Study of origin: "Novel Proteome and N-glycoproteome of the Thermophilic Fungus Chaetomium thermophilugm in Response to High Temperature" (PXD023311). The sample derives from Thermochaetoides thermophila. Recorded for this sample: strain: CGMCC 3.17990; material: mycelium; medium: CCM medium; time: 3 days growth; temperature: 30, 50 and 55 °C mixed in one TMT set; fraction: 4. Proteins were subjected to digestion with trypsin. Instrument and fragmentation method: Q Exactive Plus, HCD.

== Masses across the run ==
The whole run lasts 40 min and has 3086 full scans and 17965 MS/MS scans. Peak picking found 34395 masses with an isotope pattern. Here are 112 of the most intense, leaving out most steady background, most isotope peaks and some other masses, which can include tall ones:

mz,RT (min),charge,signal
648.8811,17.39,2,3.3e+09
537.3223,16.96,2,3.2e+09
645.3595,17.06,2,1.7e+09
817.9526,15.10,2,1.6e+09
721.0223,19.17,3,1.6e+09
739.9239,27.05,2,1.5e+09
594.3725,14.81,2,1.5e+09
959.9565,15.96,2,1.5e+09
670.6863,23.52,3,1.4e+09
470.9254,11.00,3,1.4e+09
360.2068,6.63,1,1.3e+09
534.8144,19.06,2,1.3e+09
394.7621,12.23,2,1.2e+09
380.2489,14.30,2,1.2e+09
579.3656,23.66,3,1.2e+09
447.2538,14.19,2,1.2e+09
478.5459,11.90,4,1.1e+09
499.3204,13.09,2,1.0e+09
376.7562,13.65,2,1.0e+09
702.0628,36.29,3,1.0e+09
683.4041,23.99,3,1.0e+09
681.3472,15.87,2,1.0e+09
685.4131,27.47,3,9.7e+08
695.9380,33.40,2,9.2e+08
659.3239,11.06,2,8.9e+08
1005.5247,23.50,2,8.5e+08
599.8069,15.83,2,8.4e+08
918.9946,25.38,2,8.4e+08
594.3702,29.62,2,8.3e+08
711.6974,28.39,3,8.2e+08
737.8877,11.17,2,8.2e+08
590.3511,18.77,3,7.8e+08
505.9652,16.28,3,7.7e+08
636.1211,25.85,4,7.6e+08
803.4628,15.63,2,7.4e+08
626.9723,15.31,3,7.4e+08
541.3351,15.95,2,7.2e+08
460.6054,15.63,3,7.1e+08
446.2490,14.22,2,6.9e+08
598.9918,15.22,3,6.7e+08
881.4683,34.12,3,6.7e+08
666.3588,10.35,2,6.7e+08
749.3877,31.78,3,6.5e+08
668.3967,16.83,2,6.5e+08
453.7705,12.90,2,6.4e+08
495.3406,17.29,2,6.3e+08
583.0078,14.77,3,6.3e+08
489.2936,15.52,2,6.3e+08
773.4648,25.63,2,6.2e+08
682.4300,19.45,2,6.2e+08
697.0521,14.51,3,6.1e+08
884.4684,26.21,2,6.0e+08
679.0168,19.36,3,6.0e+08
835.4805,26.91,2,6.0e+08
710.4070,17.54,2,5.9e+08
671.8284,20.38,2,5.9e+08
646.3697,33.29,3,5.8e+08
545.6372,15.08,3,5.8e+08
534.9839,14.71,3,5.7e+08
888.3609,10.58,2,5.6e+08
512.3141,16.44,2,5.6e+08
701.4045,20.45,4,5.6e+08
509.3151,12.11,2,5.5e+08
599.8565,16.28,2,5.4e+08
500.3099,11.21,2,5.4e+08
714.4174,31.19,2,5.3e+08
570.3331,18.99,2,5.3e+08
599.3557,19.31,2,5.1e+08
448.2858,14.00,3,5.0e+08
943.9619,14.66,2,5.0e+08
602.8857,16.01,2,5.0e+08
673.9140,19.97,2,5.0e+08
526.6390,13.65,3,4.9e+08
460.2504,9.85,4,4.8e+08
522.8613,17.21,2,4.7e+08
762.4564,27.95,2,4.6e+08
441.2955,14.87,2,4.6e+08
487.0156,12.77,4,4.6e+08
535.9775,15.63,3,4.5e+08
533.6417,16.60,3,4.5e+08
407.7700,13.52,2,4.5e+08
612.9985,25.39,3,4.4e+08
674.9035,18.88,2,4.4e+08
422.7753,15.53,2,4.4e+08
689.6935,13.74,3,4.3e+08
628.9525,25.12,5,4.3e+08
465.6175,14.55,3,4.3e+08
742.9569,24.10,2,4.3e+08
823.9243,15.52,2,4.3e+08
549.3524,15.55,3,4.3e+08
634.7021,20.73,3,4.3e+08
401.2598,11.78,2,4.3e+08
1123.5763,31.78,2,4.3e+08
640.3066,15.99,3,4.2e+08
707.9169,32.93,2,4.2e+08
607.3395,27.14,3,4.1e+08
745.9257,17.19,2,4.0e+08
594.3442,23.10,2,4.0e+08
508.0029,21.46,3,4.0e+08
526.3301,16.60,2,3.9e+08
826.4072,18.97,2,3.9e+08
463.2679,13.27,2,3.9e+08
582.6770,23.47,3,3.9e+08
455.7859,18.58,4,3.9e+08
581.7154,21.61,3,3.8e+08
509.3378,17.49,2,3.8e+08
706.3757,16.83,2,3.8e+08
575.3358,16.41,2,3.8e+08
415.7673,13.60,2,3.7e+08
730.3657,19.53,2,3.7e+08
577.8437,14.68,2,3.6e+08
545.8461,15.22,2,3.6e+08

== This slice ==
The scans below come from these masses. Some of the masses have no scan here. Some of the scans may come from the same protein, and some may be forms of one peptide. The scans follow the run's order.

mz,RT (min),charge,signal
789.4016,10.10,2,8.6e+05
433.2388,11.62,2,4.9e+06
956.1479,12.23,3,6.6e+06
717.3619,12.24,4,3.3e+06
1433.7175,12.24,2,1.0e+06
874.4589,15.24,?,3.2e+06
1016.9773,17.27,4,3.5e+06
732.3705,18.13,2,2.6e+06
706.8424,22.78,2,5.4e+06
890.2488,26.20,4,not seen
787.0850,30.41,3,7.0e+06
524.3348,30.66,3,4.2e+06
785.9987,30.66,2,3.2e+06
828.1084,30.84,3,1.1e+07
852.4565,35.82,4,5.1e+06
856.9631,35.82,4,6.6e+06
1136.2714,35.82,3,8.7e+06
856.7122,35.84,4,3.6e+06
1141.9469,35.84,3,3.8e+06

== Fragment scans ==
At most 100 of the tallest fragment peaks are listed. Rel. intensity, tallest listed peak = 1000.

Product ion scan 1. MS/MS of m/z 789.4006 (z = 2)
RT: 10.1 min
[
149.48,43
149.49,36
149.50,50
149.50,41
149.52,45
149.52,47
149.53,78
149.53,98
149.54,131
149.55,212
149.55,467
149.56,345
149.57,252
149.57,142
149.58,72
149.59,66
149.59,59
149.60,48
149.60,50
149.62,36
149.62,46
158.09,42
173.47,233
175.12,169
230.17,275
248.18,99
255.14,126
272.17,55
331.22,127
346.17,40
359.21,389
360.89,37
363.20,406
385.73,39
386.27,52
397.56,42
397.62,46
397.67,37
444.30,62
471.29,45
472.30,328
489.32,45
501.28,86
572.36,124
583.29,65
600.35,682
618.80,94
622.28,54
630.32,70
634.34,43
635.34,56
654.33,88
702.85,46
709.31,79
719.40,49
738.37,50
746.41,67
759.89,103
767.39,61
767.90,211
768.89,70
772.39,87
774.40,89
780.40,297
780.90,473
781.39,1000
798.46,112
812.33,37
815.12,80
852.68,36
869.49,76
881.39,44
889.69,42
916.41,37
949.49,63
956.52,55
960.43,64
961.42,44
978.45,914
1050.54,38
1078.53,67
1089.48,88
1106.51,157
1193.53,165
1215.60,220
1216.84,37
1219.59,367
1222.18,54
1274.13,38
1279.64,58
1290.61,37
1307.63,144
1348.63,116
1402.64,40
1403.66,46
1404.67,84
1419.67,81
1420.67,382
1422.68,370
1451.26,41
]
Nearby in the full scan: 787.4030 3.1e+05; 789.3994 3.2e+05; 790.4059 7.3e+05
Candidate sequences: {"(tmt)-ELQPTASGSDSTR": "high, 99%"}
Protein: DUF6590 domain-containing protein (CTHT_0011420, G0S0V9, Chaetomium thermophilum)
Ions assigned:
m/z 978.45: y10
m/z 600.35: b3
m/z 780.90: prec-H2O++ isotope
m/z 363.20: y3
m/z 359.21: b1
m/z 1219.59: y12
m/z 472.30: b2
m/z 780.40: prec-H2O++
m/z 230.17: cleaved tag
m/z 1215.60: b10
m/z 175.12: y1
m/z 1106.51: y11
m/z 331.22: a1
m/z 572.36: a3
m/z 798.46: b5
m/z 1089.48: y11-NH3
m/z 709.31: y7
m/z 869.49: b6
m/z 960.43: y10-H2O
m/z 444.30: a2
m/z 956.52: b7
m/z 622.28: y6
m/z 881.39: y9
m/z 961.42: y10-NH3
m/z 158.09: y1-NH3
m/z 346.17: y3-NH3

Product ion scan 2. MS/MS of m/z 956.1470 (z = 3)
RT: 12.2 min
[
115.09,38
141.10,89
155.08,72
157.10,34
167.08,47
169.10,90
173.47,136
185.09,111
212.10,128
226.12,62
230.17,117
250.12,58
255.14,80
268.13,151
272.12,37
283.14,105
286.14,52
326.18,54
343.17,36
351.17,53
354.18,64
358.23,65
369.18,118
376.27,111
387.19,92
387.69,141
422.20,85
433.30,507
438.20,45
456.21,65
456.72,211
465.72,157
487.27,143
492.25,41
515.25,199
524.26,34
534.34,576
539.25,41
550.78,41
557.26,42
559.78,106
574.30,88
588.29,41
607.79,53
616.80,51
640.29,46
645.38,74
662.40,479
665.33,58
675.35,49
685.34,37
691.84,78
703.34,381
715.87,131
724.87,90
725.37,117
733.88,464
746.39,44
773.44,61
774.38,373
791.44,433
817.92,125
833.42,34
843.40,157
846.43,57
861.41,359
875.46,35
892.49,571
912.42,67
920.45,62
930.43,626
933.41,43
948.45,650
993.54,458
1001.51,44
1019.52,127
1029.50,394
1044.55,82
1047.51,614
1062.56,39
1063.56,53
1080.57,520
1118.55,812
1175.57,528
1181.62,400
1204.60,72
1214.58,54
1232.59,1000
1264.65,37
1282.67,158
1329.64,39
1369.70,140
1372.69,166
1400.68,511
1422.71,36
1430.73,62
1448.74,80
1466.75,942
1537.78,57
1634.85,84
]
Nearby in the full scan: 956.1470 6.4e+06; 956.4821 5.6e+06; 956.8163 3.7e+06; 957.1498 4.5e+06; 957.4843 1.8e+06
Candidate sequences: {"(tmt)-QESEASSVAGGPAPSTTSTTEQTGK(tmt)": "high, 99%"}
Protein: HTH La-type RNA-binding domain-containing protein (CTHT_0009940, G0S0G5, Chaetomium thermophilum)
Ions assigned:
m/z 1232.59: b11
m/z 1466.75: y12
m/z 1118.55: b9
m/z 948.45: b7
m/z 930.43: b7-H2O
m/z 1047.51: b8
m/z 534.34: y3
m/z 892.49: y6
m/z 1175.57: b10
m/z 1080.57: y8
m/z 1400.68: b13
m/z 433.30: y2
m/z 662.40: y4
m/z 733.88: y12++
m/z 993.54: y7
m/z 791.44: y5
m/z 1181.62: y9
m/z 1029.50: b8-H2O
m/z 703.34: b4
m/z 774.38: b5
m/z 861.41: b6
m/z 1372.69: a13
m/z 1282.67: y10
m/z 843.40: b6-H2O
m/z 268.13: int(PST-H2O)
m/z 487.27: b2
m/z 1369.70: y11
m/z 212.10: int(GGP)
m/z 1019.52: a8
m/z 817.92: y14++
m/z 230.17: cleaved tag
m/z 725.37: y12-H2O++ isotope
m/z 376.27: y1
m/z 185.09: int(PS)
m/z 283.14: int(AGGP)
m/z 387.19: int(PSTT)
m/z 169.10: int(PA)
m/z 724.87: y12-H2O++
m/z 141.10: int(PA-CO)
m/z 574.30: b3
m/z 1634.85: y14
m/z 1448.74: y12-H2O
m/z 645.38: y4-NH3
m/z 1204.60: a11
m/z 155.08: int(GP)
m/z 358.23: b1
m/z 226.12: int(GPA)
m/z 920.45: a7
m/z 846.43: y15++
m/z 1537.78: y13
m/z 1214.58: b11-H2O
m/z 286.14: int(PST)
m/z 675.35: a4
m/z 167.08: int(PS-H2O)
m/z 746.39: a5
m/z 1329.64: b12
m/z 1062.56: y8-H2O
m/z 1264.65: y10-H2O
m/z 685.34: b4-H2O
m/z 875.46: y6-NH3
m/z 833.42: a6
m/z 157.10: int(PS-CO)

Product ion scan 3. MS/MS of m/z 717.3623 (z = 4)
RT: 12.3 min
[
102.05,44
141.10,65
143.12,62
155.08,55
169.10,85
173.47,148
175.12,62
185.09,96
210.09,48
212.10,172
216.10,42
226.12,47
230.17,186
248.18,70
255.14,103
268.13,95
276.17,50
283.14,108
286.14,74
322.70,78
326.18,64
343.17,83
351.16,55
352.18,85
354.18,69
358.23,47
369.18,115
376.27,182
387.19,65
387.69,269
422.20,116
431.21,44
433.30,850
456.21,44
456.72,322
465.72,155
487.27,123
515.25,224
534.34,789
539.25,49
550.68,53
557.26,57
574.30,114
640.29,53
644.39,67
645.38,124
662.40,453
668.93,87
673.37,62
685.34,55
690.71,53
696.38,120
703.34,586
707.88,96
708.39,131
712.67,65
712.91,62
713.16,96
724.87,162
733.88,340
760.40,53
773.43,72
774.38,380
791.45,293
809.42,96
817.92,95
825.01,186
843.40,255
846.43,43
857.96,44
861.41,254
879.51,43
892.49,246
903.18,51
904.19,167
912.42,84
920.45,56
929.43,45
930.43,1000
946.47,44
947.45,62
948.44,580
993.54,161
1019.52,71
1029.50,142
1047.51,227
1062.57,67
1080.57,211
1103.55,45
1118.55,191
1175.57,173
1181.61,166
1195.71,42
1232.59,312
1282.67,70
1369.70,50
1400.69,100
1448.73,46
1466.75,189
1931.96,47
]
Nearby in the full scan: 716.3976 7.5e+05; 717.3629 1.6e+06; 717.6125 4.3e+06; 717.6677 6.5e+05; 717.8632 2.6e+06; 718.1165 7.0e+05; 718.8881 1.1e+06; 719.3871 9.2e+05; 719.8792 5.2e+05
The same neutral mass as scan 2, in a different charge state and at about the same time. The peaks in common include that scan's y8, y9, y10, y11, y12, y12++, y14++ and y15++.
Candidate sequences: {"(tmt)-QESEASSVAGGPAPSTTSTTEQTGK(tmt)": "high, 99%"}
Protein: HTH La-type RNA-binding domain-containing protein (CTHT_0009940, G0S0G5, Chaetomium thermophilum)
Ions assigned:
m/z 930.43: b7-H2O
m/z 433.30: y2
m/z 534.34: y3
m/z 703.34: b4
m/z 948.44: b7
m/z 662.40: y4
m/z 774.38: b5
m/z 733.88: y12++
m/z 1232.59: b11
m/z 791.45: y5
m/z 843.40: b6-H2O
m/z 861.41: b6
m/z 892.49: y6
m/z 1047.51: b8
m/z 1080.57: y8
m/z 1118.55: b9
m/z 1466.75: y12
m/z 230.17: cleaved tag
m/z 376.27: y1
m/z 1175.57: b10
m/z 212.10: int(GGP)
m/z 1181.61: y9
m/z 724.87: y12-H2O++
m/z 993.54: y7
m/z 1029.50: b8-H2O
m/z 645.38: y4-NH3
m/z 487.27: b2
m/z 574.30: b3
m/z 283.14: int(AGGP)
m/z 1400.69: b13
m/z 185.09: int(PS)
m/z 817.92: y14++
m/z 268.13: int(PST-H2O)
m/z 169.10: int(PA)
m/z 322.70: y4-H2O++
m/z 286.14: int(PST)
m/z 773.43: y5-H2O
m/z 1019.52: a8
m/z 1282.67: y10
m/z 1062.57: y8-H2O
m/z 644.39: y4-H2O
m/z 387.19: int(PSTT)
m/z 141.10: int(PA-CO)
m/z 920.45: a7
m/z 685.34: b4-H2O
m/z 155.08: int(GP)
m/z 760.40: y13-H2O++
m/z 1369.70: y11
m/z 226.12: int(GPA)
m/z 358.23: b1
m/z 1448.73: y12-H2O
m/z 102.05: imm E
m/z 846.43: y15++

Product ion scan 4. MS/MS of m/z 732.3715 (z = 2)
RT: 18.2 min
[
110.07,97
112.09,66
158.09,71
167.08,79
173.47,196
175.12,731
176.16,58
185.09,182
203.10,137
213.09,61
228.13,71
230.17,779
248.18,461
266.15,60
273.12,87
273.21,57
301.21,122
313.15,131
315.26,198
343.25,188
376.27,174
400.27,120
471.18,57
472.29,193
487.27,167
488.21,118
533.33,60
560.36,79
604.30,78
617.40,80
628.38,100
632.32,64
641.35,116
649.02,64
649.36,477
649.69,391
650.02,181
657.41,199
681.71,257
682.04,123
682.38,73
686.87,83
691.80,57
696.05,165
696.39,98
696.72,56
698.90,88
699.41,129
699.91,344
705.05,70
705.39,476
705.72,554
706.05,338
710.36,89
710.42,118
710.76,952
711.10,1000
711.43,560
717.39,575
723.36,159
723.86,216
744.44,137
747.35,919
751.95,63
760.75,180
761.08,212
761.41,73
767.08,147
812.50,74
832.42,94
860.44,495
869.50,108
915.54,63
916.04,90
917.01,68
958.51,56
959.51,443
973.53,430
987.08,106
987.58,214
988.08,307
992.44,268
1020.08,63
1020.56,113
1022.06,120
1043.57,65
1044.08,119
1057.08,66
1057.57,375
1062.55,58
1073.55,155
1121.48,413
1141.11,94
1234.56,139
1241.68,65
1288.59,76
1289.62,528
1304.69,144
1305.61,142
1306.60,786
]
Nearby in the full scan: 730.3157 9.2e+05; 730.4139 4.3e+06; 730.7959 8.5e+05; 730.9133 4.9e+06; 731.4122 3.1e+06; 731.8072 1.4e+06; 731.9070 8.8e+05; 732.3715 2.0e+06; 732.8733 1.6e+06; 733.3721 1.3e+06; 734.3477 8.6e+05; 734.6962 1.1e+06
Candidate sequences: {"(tmt)-IEC(cam)DIVNTDR": "high, 99%"}
Protein: Glutamate synthase [NADH] (CTHT_0008270, G0S005, Chaetomium thermophilum)
Ions assigned:
m/z 747.35: b4
m/z 230.17: cleaved tag
m/z 175.12: y1
m/z 717.39: y6
m/z 1289.62: b9
m/z 860.44: b5
m/z 959.51: b6
m/z 1121.48: y9
m/z 992.44: y8
m/z 723.86: prec-NH3++
m/z 315.26: a1
m/z 472.29: b2
m/z 343.25: b1
m/z 1073.55: b7
m/z 488.21: y4-NH3
m/z 832.42: y7
m/z 273.12: y2-NH3
m/z 604.30: y5
m/z 158.09: y1-NH3
m/z 112.09: imm R-NH3
m/z 632.32: b3

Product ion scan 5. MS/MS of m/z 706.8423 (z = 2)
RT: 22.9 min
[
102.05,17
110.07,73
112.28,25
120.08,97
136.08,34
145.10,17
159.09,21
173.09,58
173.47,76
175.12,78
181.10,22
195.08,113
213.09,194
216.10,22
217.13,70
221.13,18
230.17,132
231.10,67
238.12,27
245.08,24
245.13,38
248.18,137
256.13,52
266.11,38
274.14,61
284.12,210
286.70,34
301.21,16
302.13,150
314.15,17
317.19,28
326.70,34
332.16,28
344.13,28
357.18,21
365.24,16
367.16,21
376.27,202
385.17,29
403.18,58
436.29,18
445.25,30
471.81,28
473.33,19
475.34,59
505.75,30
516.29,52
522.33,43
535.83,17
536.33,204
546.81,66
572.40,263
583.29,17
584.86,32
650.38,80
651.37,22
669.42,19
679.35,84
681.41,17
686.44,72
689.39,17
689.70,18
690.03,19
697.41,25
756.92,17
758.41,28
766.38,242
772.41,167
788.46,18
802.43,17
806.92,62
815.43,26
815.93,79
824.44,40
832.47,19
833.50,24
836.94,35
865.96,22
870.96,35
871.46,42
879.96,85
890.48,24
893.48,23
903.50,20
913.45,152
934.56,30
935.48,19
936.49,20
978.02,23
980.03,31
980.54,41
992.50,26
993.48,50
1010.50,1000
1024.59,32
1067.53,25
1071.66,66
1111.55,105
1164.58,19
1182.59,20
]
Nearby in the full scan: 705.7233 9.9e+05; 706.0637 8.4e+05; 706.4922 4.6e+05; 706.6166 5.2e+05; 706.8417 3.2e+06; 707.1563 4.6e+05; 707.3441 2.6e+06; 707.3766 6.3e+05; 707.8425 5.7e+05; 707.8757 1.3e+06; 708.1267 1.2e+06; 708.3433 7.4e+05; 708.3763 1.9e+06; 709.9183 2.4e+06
Candidate sequences: {"(ac)-STATPFSYAQAAR": "high, 99%"}
Protein: HTH La-type RNA-binding domain-containing protein (CTHT_0009940, G0S0G5, Chaetomium thermophilum)
Ions assigned:
m/z 1010.50: y9
m/z 766.38: y7
m/z 284.12: b3-H2O
m/z 213.09: b2-H2O
m/z 913.45: y8
m/z 302.13: b3
m/z 1111.55: y10
m/z 120.08: imm F
m/z 679.35: y6
m/z 175.12: y1
m/z 217.13: int(PF-CO)
m/z 231.10: b2
m/z 274.14: a3
m/z 403.18: b4
m/z 173.09: int(TA)
m/z 516.29: y5
m/z 993.48: y9-NH3
m/z 245.13: int(PF)
m/z 136.08: imm Y
m/z 445.25: y4
m/z 505.75: y9++
m/z 385.17: b4-H2O
m/z 332.16: int(PFS)
m/z 317.19: y3
m/z 992.50: y9-H2O
m/z 1182.59: y11
m/z 1164.58: y11-H2O
m/z 145.10: int(TA-CO)
m/z 314.15: int(PFS-H2O)
m/z 102.05: a1

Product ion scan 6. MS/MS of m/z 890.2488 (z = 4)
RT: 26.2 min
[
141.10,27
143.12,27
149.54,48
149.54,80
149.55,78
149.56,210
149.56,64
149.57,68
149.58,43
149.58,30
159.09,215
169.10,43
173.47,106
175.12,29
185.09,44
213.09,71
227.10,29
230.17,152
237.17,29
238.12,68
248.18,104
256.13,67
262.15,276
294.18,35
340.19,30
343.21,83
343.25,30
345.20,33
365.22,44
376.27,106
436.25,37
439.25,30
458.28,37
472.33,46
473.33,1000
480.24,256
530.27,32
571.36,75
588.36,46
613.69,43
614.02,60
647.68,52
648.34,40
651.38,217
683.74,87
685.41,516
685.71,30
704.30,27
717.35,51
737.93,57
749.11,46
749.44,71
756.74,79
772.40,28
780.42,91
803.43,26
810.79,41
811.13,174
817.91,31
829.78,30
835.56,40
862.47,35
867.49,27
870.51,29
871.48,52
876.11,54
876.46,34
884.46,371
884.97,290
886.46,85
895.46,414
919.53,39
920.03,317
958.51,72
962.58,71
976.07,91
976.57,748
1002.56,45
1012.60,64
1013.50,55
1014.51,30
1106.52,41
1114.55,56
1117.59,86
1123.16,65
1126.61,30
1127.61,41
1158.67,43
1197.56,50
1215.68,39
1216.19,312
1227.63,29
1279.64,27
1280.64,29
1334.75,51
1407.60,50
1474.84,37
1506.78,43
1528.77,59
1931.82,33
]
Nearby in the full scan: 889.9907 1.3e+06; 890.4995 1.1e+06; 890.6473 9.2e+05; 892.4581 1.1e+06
Candidate sequences: {"(tmt)-ANDK(tmt)DDK(tmt)PPVALPPVADPASWPDPK(tmt) with an M+1 precursor": "high, 99%"}
Protein: HTH La-type RNA-binding domain-containing protein (CTHT_0009940, G0S0G5, Chaetomium thermophilum)
Ions assigned:
m/z 473.33: y2
m/z 976.57: b12++
m/z 685.41: y4
m/z 920.03: b11++
m/z 1216.19: b17++
m/z 480.24: int(PPVAD)
m/z 651.38: b12+++
m/z 159.09: imm W
m/z 811.13: b17+++
m/z 230.17: cleaved tag
m/z 376.27: y1
m/z 683.74: b13+++
m/z 1117.59: b6
m/z 343.21: y4++
m/z 958.51: y6
m/z 213.09: int(DP)
m/z 749.44: b15+++ isotope
m/z 238.12: int(PAS-H2O)
m/z 256.13: int(PAS)
m/z 1123.16: b15++
m/z 614.02: b11+++ isotope
m/z 737.93: b7++
m/z 871.48: y5
m/z 1334.75: b20-H2O++
m/z 749.11: b15+++
m/z 588.36: y3
m/z 1002.56: b5
m/z 365.22: int(PPVA)
m/z 185.09: int(DP-CO)
m/z 613.69: b11+++
m/z 169.10: int(PA)
m/z 1158.67: b16++
m/z 1127.61: y8 isotope
m/z 1474.84: b7
m/z 436.25: y5++
m/z 294.18: int(PPV)
m/z 530.27: b3
m/z 1126.61: y8
m/z 237.17: y2++
m/z 870.51: b4-NH3
m/z 141.10: int(PA-CO)
m/z 803.43: y13++

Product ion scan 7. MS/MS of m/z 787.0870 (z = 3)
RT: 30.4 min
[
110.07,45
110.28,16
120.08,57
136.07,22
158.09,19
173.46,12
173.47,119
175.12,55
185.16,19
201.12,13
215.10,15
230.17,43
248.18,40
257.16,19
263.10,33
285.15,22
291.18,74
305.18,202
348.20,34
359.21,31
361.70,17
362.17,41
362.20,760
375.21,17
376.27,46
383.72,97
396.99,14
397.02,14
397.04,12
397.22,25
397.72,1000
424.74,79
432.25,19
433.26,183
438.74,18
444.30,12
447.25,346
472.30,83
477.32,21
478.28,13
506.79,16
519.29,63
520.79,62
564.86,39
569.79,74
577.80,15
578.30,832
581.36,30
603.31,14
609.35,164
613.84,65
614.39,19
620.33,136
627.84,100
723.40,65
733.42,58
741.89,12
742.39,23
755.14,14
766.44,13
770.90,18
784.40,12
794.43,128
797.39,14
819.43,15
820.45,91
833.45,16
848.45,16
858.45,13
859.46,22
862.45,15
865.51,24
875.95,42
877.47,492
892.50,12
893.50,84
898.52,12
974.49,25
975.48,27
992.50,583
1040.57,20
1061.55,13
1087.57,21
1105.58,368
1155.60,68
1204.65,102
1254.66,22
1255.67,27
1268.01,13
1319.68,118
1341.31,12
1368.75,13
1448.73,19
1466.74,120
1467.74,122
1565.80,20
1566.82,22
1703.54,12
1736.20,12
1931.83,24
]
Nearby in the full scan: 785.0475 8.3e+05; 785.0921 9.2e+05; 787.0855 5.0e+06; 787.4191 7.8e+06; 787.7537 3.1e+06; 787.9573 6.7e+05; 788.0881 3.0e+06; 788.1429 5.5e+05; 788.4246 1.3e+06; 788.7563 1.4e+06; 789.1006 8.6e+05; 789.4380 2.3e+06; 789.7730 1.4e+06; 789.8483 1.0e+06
Candidate sequences: {"(tmt)-ELHNAVFDVIDGSITSGTVR": "high, 99%"}
Protein: DUF1776-domain-containing protein (CTHT_0059220, G0SD76, Chaetomium thermophilum)
Ions assigned:
m/z 397.72: b5++
m/z 578.30: b8++
m/z 362.20: b4++
m/z 992.50: y10
m/z 877.47: y9
m/z 1105.58: y11
m/z 447.25: b6++
m/z 305.18: b3++
m/z 609.35: b3
m/z 620.33: y6
m/z 794.43: b5
m/z 1467.74: y14 isotope
m/z 1466.74: y14
m/z 1319.68: y13
m/z 1204.65: y12
m/z 627.84: b9++
m/z 820.45: y8
m/z 893.50: b6
m/z 472.30: b2
m/z 569.79: b8-NH3++
m/z 1155.60: b8
m/z 723.40: b4
m/z 519.29: y5
m/z 520.79: b7++
m/z 733.42: y7
m/z 120.08: imm F
m/z 175.12: y1
m/z 110.07: imm H
m/z 230.17: cleaved tag
m/z 875.95: y17++
m/z 362.17: int(VFD)
m/z 263.10: int(FD)
m/z 359.21: b1
m/z 581.36: a3
m/z 1255.67: b9 isotope
m/z 975.48: y10-NH3
m/z 974.49: y10-H2O
m/z 865.51: a6
m/z 859.46: y9-H2O
m/z 285.15: int(NAV)
m/z 1254.66: b9
m/z 1087.57: y11-H2O
m/z 1565.80: y15
m/z 1040.57: b7
m/z 1448.73: y14-H2O
m/z 257.16: y2-NH3
m/z 432.25: y4
m/z 158.09: y1-NH3
m/z 438.74: b6-NH3++
m/z 215.10: int(DV)
m/z 603.31: y6-NH3
m/z 201.12: int(SI)
m/z 766.44: a5
m/z 741.89: b11++
m/z 444.30: a2

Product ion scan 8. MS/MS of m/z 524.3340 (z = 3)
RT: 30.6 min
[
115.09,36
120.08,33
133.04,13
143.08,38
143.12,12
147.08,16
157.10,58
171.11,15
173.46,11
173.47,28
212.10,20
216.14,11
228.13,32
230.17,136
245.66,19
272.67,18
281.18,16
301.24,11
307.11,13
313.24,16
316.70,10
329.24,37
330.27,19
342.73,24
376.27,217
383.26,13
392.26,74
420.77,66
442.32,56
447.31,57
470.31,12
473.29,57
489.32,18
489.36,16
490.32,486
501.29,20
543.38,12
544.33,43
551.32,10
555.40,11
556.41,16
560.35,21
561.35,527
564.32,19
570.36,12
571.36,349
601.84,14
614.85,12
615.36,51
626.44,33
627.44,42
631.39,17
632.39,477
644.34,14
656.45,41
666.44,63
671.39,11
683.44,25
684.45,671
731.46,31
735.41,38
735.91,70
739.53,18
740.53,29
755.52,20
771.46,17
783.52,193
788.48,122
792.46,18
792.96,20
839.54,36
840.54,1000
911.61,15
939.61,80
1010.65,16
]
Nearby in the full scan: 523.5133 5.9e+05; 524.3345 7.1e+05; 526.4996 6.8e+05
Candidate sequences: {"(tmt)-VLELVGVAANK(tmt)": "high, 99%"}
Protein: Serine hydroxymethyltransferase (CTHT_0047070, G0S9T2, Chaetomium thermophilum)
Ions assigned:
m/z 840.54: b6
m/z 684.45: b4
m/z 561.35: y3
m/z 490.32: y2
m/z 632.39: y4
m/z 571.36: b3
m/z 376.27: y1
m/z 783.52: b5
m/z 230.17: cleaved tag
m/z 788.48: y6
m/z 939.61: b7
m/z 666.44: b4-H2O
m/z 157.10: int(VG)
m/z 473.29: y2-NH3
m/z 442.32: b2
m/z 615.36: y4-NH3
m/z 544.33: y3-NH3
m/z 656.45: a4
m/z 143.08: int(AA)
m/z 329.24: b1
m/z 115.09: int(AA-CO)
m/z 228.13: int(GVA)
m/z 731.46: y5
m/z 755.52: a5
m/z 245.66: y2++
m/z 272.67: y3-NH3++
m/z 771.46: y6-NH3
m/z 281.18: y3++
m/z 1010.65: b8
m/z 911.61: a7
m/z 171.11: int(VA)
m/z 143.12: int(VA-CO)
m/z 301.24: a1
m/z 316.70: y4++

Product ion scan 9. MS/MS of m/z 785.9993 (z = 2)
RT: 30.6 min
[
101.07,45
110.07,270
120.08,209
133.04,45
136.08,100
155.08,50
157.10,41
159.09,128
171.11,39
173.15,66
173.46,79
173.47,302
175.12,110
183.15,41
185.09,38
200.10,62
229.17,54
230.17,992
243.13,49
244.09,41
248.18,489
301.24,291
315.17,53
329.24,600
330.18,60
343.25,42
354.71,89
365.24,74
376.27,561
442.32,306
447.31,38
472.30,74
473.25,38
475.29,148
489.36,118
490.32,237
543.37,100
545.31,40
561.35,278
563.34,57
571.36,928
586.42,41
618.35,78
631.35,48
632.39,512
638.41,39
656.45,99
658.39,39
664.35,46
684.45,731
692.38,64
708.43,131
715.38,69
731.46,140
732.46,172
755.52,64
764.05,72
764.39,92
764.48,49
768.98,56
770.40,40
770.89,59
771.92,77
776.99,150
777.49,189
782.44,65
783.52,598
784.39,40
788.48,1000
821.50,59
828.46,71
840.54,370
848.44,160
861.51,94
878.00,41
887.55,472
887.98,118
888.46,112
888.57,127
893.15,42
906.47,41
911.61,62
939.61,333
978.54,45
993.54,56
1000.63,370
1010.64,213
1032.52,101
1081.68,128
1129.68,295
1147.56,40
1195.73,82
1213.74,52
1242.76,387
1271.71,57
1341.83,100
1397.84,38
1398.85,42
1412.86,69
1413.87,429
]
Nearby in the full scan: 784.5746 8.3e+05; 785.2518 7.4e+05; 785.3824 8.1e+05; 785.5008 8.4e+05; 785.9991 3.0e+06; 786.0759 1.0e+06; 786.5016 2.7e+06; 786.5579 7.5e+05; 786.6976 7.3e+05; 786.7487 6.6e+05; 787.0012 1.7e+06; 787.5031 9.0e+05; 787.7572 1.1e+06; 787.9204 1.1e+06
The same neutral mass as scan 8, in a different charge state and at about the same time. The peaks in common include that scan's b7, b8, y1, y2, y3, y4, y5 and y6.
Candidate sequences: {"(tmt)-VLELVGVAANK(tmt)": "high, 99%"}
Protein: Serine hydroxymethyltransferase (CTHT_0047070, G0S9T2, Chaetomium thermophilum)
Ions assigned:
m/z 788.48: y6
m/z 230.17: cleaved tag
m/z 571.36: b3
m/z 684.45: b4
m/z 329.24: b1
m/z 783.52: b5
m/z 376.27: y1
m/z 632.39: y4
m/z 887.55: y7
m/z 1242.76: y10
m/z 1000.63: y8
m/z 840.54: b6
m/z 939.61: b7
m/z 442.32: b2
m/z 1129.68: y9
m/z 301.24: a1
m/z 561.35: y3
m/z 490.32: y2
m/z 1010.64: b8
m/z 777.49: prec-NH3++
m/z 776.99: prec-H2O++
m/z 731.46: y5
m/z 1081.68: b9
m/z 543.37: a3
m/z 656.45: a4
m/z 1195.73: b10
m/z 755.52: a5
m/z 911.61: a7
m/z 243.13: int(LE)
m/z 157.10: int(VG)
m/z 171.11: int(VA)

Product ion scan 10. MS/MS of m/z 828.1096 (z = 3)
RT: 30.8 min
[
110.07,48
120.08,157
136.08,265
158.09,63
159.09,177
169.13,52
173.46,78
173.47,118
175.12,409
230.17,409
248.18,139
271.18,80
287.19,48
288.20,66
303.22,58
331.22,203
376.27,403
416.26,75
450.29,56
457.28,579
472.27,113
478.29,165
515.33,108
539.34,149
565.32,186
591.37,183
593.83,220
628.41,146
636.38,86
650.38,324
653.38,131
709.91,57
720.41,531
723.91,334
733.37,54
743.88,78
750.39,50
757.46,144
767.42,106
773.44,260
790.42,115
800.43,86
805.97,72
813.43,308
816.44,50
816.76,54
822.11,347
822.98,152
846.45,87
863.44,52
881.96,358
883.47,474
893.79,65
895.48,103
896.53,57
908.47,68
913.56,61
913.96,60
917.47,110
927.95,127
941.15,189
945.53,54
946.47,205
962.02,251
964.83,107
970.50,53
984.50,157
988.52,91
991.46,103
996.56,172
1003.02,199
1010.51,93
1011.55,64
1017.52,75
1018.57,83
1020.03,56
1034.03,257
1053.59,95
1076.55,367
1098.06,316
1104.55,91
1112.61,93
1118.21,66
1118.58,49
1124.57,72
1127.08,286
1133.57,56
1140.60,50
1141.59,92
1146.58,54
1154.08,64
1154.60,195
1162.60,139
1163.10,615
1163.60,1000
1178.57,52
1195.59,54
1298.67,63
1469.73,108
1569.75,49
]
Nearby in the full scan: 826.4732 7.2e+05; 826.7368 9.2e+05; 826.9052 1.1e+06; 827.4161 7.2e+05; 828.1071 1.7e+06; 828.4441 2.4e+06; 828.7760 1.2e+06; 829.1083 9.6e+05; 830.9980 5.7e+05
Candidate sequences: {"(tmt)-TFLEYLGNGETDREIVQLR": "high, 99%"}
Protein: Serine hydroxymethyltransferase (CTHT_0047070, G0S9T2, Chaetomium thermophilum)
Ions assigned:
m/z 457.28: y7++
m/z 720.41: b4
m/z 883.47: b5
m/z 230.17: cleaved tag
m/z 175.12: y1
m/z 1076.55: y18++
m/z 881.96: y15++
m/z 822.11: prec-H2O+++
m/z 1098.06: b17++
m/z 136.08: imm Y
m/z 1034.03: b16++
m/z 946.47: y16++
m/z 331.22: b1
m/z 1003.02: y17++
m/z 1154.60: b18++
m/z 565.32: y9++
m/z 591.37: b3
m/z 996.56: b6
m/z 478.29: b2
m/z 984.50: b15++
m/z 120.08: imm F
m/z 628.41: y5
m/z 757.46: y6
m/z 927.95: b14++
m/z 515.33: y4
m/z 1469.73: y13-NH3
m/z 1053.59: b7
m/z 1112.61: y9-NH3
m/z 800.43: y14++
m/z 271.18: y2-NH3
m/z 743.88: y13++
m/z 416.26: y3
m/z 288.20: y2
m/z 158.09: y1-NH3
m/z 1298.67: y11-NH3
m/z 913.56: y7
m/z 303.22: a1
m/z 896.53: y7-NH3
m/z 450.29: a2
m/z 863.44: b13++
m/z 1569.75: b12

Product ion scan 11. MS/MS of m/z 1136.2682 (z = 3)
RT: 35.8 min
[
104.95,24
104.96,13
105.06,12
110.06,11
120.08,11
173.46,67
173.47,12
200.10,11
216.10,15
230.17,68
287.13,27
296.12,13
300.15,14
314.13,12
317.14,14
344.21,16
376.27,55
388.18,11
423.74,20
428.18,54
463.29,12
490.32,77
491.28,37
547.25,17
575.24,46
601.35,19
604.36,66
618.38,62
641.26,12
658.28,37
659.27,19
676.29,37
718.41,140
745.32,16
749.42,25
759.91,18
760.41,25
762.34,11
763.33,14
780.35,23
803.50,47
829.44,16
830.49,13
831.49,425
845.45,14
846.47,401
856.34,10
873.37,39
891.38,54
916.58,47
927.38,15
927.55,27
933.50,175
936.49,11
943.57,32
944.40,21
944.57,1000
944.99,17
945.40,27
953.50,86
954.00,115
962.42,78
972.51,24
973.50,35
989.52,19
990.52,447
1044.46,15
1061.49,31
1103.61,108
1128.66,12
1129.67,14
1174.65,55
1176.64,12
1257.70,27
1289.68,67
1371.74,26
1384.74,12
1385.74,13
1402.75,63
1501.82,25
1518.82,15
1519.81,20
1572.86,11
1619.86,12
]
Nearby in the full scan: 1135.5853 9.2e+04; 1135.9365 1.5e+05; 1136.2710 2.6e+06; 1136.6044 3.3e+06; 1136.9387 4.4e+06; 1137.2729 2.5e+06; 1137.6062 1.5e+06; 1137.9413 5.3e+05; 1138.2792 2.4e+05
Candidate sequences: {"(tmt)-NFINLIPSENFTSQAVLDALGSPMQNK(tmt)": "high, 99%"}
Protein: Serine hydroxymethyltransferase (CTHT_0047070, G0S9T2, Chaetomium thermophilum)
Ions assigned:
m/z 944.57: b6
m/z 990.52: y7
m/z 831.49: b5
m/z 846.47: y5
m/z 933.50: y6
m/z 718.41: b4
m/z 1103.61: y8
m/z 490.32: y2
m/z 230.17: cleaved tag
m/z 1289.68: y10
m/z 604.36: b3
m/z 1402.75: y11
m/z 618.38: y3
m/z 1174.65: y9
m/z 376.27: y1
m/z 428.18: int(PSEN)
m/z 916.58: a6
m/z 803.50: a5
m/z 575.24: int(PSENF)
m/z 676.29: int(PSENFT)
m/z 491.28: b2
m/z 973.50: y7-NH3
m/z 1257.70: b9
m/z 927.55: b6-NH3
m/z 287.13: int(SQA)
m/z 1371.74: b10
m/z 749.42: y4
m/z 1501.82: y12
m/z 972.51: y7-H2O
m/z 423.74: y5++
m/z 601.35: y3-NH3
m/z 829.44: y5-NH3
m/z 344.21: b1
m/z 216.10: int(SQ)
m/z 1518.82: b11
m/z 300.15: int(LDA)
m/z 1129.67: b8 isotope
m/z 317.14: int(TSQ)
m/z 296.12: int(PSE-H2O)
m/z 1385.74: y11-NH3
m/z 463.29: a2
m/z 1619.86: b12
m/z 1128.66: b8
m/z 1384.74: y11-H2O
m/z 314.13: int(PSE)
m/z 388.18: int(TSQA)
m/z 120.08: imm F
m/z 1572.86: y13
m/z 936.49: y16-NH3++
m/z 200.10: int(QA)

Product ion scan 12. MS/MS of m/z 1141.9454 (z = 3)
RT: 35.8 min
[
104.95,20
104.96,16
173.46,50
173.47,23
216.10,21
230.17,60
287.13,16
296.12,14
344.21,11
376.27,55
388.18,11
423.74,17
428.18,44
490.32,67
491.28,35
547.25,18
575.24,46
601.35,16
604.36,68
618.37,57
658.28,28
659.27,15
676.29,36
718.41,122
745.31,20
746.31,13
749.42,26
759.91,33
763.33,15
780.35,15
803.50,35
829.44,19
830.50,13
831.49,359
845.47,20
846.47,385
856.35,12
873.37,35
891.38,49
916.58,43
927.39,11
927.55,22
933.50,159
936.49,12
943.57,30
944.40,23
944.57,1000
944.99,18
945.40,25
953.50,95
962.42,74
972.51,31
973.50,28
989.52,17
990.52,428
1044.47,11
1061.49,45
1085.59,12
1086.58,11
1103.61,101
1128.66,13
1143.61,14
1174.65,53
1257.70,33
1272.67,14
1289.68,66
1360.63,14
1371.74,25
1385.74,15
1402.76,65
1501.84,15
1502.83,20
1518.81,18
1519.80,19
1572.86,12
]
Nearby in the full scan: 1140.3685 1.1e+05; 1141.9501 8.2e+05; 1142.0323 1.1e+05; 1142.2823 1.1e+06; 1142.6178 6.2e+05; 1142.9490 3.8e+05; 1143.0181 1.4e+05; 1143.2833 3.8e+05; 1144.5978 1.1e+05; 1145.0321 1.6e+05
Candidate sequences: {"(tmt)-NFINLIP(ox)SENFTSQAVLDALGSPMQNK(tmt) with an M+1 precursor": "fairly high, 90%"}
Protein: Serine hydroxymethyltransferase (CTHT_0047070, G0S9T2, Chaetomium thermophilum)
Ions assigned:
m/z 944.57: b6
m/z 990.52: y7
m/z 846.47: y5
m/z 831.49: b5
m/z 933.50: y6
m/z 718.41: b4
m/z 1103.61: y8
m/z 604.36: b3
m/z 490.32: y2
m/z 1289.68: y10
m/z 1402.76: y11
m/z 230.17: cleaved tag
m/z 618.37: y3
m/z 376.27: y1
m/z 1174.65: y9
m/z 916.58: a6
m/z 803.50: a5
m/z 491.28: b2
m/z 972.51: y7-H2O
m/z 973.50: y7-NH3
m/z 749.42: y4
m/z 927.55: b6-NH3
m/z 216.10: int(SQ)
m/z 829.44: y5-NH3
m/z 423.74: y5++
m/z 287.13: int(SQA)
m/z 601.35: y3-NH3
m/z 1085.59: y8-H2O
m/z 936.49: y16-NH3++
m/z 1572.86: y13
m/z 388.18: int(TSQA)
m/z 1086.58: y8-NH3
m/z 344.21: b1

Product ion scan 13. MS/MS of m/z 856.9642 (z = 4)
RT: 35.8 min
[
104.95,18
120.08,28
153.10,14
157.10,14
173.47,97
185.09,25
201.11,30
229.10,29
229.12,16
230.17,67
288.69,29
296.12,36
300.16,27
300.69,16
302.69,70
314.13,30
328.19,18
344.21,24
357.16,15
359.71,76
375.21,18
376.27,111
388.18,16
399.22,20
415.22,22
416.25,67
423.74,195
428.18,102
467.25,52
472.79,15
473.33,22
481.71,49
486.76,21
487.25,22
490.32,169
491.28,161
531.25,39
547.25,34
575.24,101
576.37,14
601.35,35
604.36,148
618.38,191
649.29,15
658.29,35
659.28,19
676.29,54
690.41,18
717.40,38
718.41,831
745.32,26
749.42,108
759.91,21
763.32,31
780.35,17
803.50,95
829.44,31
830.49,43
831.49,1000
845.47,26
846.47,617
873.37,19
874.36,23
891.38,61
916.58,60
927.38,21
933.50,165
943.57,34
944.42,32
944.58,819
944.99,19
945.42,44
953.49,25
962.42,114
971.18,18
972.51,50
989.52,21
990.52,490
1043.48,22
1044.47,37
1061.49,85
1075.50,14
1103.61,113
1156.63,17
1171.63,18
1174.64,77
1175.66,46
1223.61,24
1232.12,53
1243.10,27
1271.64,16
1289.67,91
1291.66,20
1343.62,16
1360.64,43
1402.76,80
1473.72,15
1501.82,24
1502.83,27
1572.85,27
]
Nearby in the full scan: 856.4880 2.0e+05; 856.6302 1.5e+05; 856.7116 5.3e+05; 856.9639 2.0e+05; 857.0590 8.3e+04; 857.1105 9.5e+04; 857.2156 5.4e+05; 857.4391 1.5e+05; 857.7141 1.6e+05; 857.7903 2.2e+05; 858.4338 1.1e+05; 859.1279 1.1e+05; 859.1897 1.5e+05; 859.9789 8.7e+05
Candidate sequences: {"(tmt)-NFINLIP(ox)SENFTSQAVLDALGSPMQNK(tmt) with an M+2 precursor": "fairly high, 90%"}
Protein: Serine hydroxymethyltransferase (CTHT_0047070, G0S9T2, Chaetomium thermophilum)
Ions assigned:
m/z 831.49: b5
m/z 718.41: b4
m/z 944.58: b6
m/z 846.47: y5
m/z 990.52: y7
m/z 423.74: y5++
m/z 618.38: y3
m/z 490.32: y2
m/z 933.50: y6
m/z 491.28: b2
m/z 604.36: b3
m/z 1103.61: y8
m/z 376.27: y1
m/z 749.42: y4
m/z 803.50: a5
m/z 1289.67: y10
m/z 1402.76: y11
m/z 1174.64: y9
m/z 230.17: cleaved tag
m/z 916.58: a6
m/z 467.25: y6++
m/z 972.51: y7-H2O
m/z 601.35: y3-NH3
m/z 829.44: y5-NH3
m/z 201.11: int(PM-CO)
m/z 229.10: int(PM)
m/z 120.08: imm F
m/z 1502.83: y12 isotope
m/z 300.16: int(LDA)
m/z 1572.85: y13
m/z 185.09: int(SP)
m/z 1501.82: y12
m/z 344.21: b1
m/z 415.22: y5-NH3++
m/z 487.25: y7-NH3++
m/z 486.76: y7-H2O++
m/z 399.22: int(AVLD)
m/z 328.19: int(VLD)
m/z 375.21: y4++
m/z 690.41: a4
m/z 1156.63: y9-H2O
m/z 229.12: int(LD)
m/z 388.18: int(TSQA)
m/z 357.16: int(PMQ)
m/z 157.10: int(SP-CO)
m/z 576.37: a3

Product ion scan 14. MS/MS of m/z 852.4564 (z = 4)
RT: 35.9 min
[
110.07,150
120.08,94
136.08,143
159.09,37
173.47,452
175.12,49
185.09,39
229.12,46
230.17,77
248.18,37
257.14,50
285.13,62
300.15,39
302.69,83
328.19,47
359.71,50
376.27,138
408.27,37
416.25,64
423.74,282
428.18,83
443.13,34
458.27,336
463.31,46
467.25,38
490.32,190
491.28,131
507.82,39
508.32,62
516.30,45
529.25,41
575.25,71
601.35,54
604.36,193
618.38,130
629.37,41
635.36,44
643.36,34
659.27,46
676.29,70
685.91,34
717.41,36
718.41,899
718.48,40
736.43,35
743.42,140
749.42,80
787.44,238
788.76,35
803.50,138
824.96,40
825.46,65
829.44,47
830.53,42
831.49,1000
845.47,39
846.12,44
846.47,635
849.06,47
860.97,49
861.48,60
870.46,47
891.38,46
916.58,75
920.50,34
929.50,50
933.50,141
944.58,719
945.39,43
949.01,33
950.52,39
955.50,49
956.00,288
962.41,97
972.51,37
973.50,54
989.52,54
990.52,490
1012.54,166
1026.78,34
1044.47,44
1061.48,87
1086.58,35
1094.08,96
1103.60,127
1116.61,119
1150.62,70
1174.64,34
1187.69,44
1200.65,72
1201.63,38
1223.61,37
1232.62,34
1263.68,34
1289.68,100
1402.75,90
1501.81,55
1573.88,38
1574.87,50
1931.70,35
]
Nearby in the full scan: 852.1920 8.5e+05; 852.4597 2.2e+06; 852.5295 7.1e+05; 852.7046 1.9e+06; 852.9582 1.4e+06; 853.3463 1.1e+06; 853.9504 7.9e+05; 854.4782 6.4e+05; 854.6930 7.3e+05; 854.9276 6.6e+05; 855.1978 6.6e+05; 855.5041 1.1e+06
The same neutral mass as scan 11, in a different charge state and at about the same time. Recurring here: scan 11's y5++, y6, y7, y8, y9, y10, y11 and y12.
Candidate sequences: {"(tmt)-NFINLIPSENFTSQAVLDALGSPMQNK(tmt)": "high, 99%"}
Protein: Serine hydroxymethyltransferase (CTHT_0047070, G0S9T2, Chaetomium thermophilum)
Ions assigned:
m/z 831.49: b5
m/z 718.41: b4
m/z 944.58: b6
m/z 846.47: y5
m/z 990.52: y7
m/z 423.74: y5++
m/z 604.36: b3
m/z 490.32: y2
m/z 933.50: y6
m/z 803.50: a5
m/z 376.27: y1
m/z 491.28: b2
m/z 618.38: y3
m/z 1103.60: y8
m/z 1289.68: y10
m/z 120.08: imm F
m/z 1402.75: y11
m/z 428.18: int(PSEN)
m/z 749.42: y4
m/z 230.17: cleaved tag
m/z 916.58: a6
m/z 575.25: int(PSENF)
m/z 676.29: int(PSENFT)
m/z 1501.81: y12
m/z 973.50: y7-NH3
m/z 601.35: y3-NH3
m/z 328.19: int(VLD)
m/z 829.44: y5-NH3
m/z 229.12: int(LD)
m/z 300.15: int(LDA)
m/z 185.09: int(PS)
m/z 467.25: y6++
m/z 972.51: y7-H2O
m/z 1223.61: y21-NH3++
m/z 1086.58: y8-NH3
m/z 1174.64: y9

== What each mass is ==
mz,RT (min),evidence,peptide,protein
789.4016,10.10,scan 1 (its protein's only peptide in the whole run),(tmt)-ELQPTASGSDSTR,DUF6590 domain-containing protein (G0S0V9) (rests on one peptide)
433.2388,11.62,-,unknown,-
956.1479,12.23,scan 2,(tmt)-QESEASSVAGGPAPSTTSTTEQTGK(tmt),HTH La-type RNA-binding domain-containing protein (G0S0G5)
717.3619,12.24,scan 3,(tmt)-QESEASSVAGGPAPSTTSTTEQTGK(tmt),HTH La-type RNA-binding domain-containing protein (G0S0G5)
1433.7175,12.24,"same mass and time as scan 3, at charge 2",(tmt)-QESEASSVAGGPAPSTTSTTEQTGK(tmt),HTH La-type RNA-binding domain-containing protein (G0S0G5)
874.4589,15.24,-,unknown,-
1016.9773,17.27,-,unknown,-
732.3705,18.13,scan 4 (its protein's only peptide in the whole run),(tmt)-IEC(cam)DIVNTDR,Glutamate synthase [NADH] (G0S005) (rests on one peptide)
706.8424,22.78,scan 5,(ac)-STATPFSYAQAAR,HTH La-type RNA-binding domain-containing protein (G0S0G5)
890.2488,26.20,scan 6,(tmt)-ANDK(tmt)DDK(tmt)PPVALPPVADPASWPDPK(tmt) with an M+1 precursor,HTH La-type RNA-binding domain-containing protein (G0S0G5)
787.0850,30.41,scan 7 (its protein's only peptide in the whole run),(tmt)-ELHNAVFDVIDGSITSGTVR,DUF1776-domain-containing protein (G0SD76) (rests on one peptide)
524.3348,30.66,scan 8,(tmt)-VLELVGVAANK(tmt),Serine hydroxymethyltransferase (G0S9T2)
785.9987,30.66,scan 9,(tmt)-VLELVGVAANK(tmt),Serine hydroxymethyltransferase (G0S9T2)
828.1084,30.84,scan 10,(tmt)-TFLEYLGNGETDREIVQLR,Serine hydroxymethyltransferase (G0S9T2)
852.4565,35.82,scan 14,(tmt)-NFINLIPSENFTSQAVLDALGSPMQNK(tmt),Serine hydroxymethyltransferase (G0S9T2)
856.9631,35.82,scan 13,(tmt)-NFINLIP(ox)SENFTSQAVLDALGSPMQNK(tmt) with an M+2 precursor,Serine hydroxymethyltransferase (G0S9T2)
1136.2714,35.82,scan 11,(tmt)-NFINLIPSENFTSQAVLDALGSPMQNK(tmt),Serine hydroxymethyltransferase (G0S9T2)
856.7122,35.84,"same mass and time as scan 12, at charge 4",(tmt)-NFINLIP(ox)SENFTSQAVLDALGSPMQNK(tmt) with an M+1 precursor,Serine hydroxymethyltransferase (G0S9T2)
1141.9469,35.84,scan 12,(tmt)-NFINLIP(ox)SENFTSQAVLDALGSPMQNK(tmt) with an M+1 precursor,Serine hydroxymethyltransferase (G0S9T2)

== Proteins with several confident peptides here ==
- Scans 2, 3, 5 and 6: 3 peptides of HTH La-type RNA-binding domain-containing protein (CTHT_0009940, G0S0G5, Chaetomium thermophilum). These scans cover residues 2-14, 78-102 and 252-276 of its 1051 residues.
- Scans 8, 9, 10, 11, 12, 13 and 14: 3 peptides of Serine hydroxymethyltransferase (CTHT_0047070, G0S9T2, Chaetomium thermophilum). These scans cover residues 78-104, 414-424 and 495-513 of its 532 residues.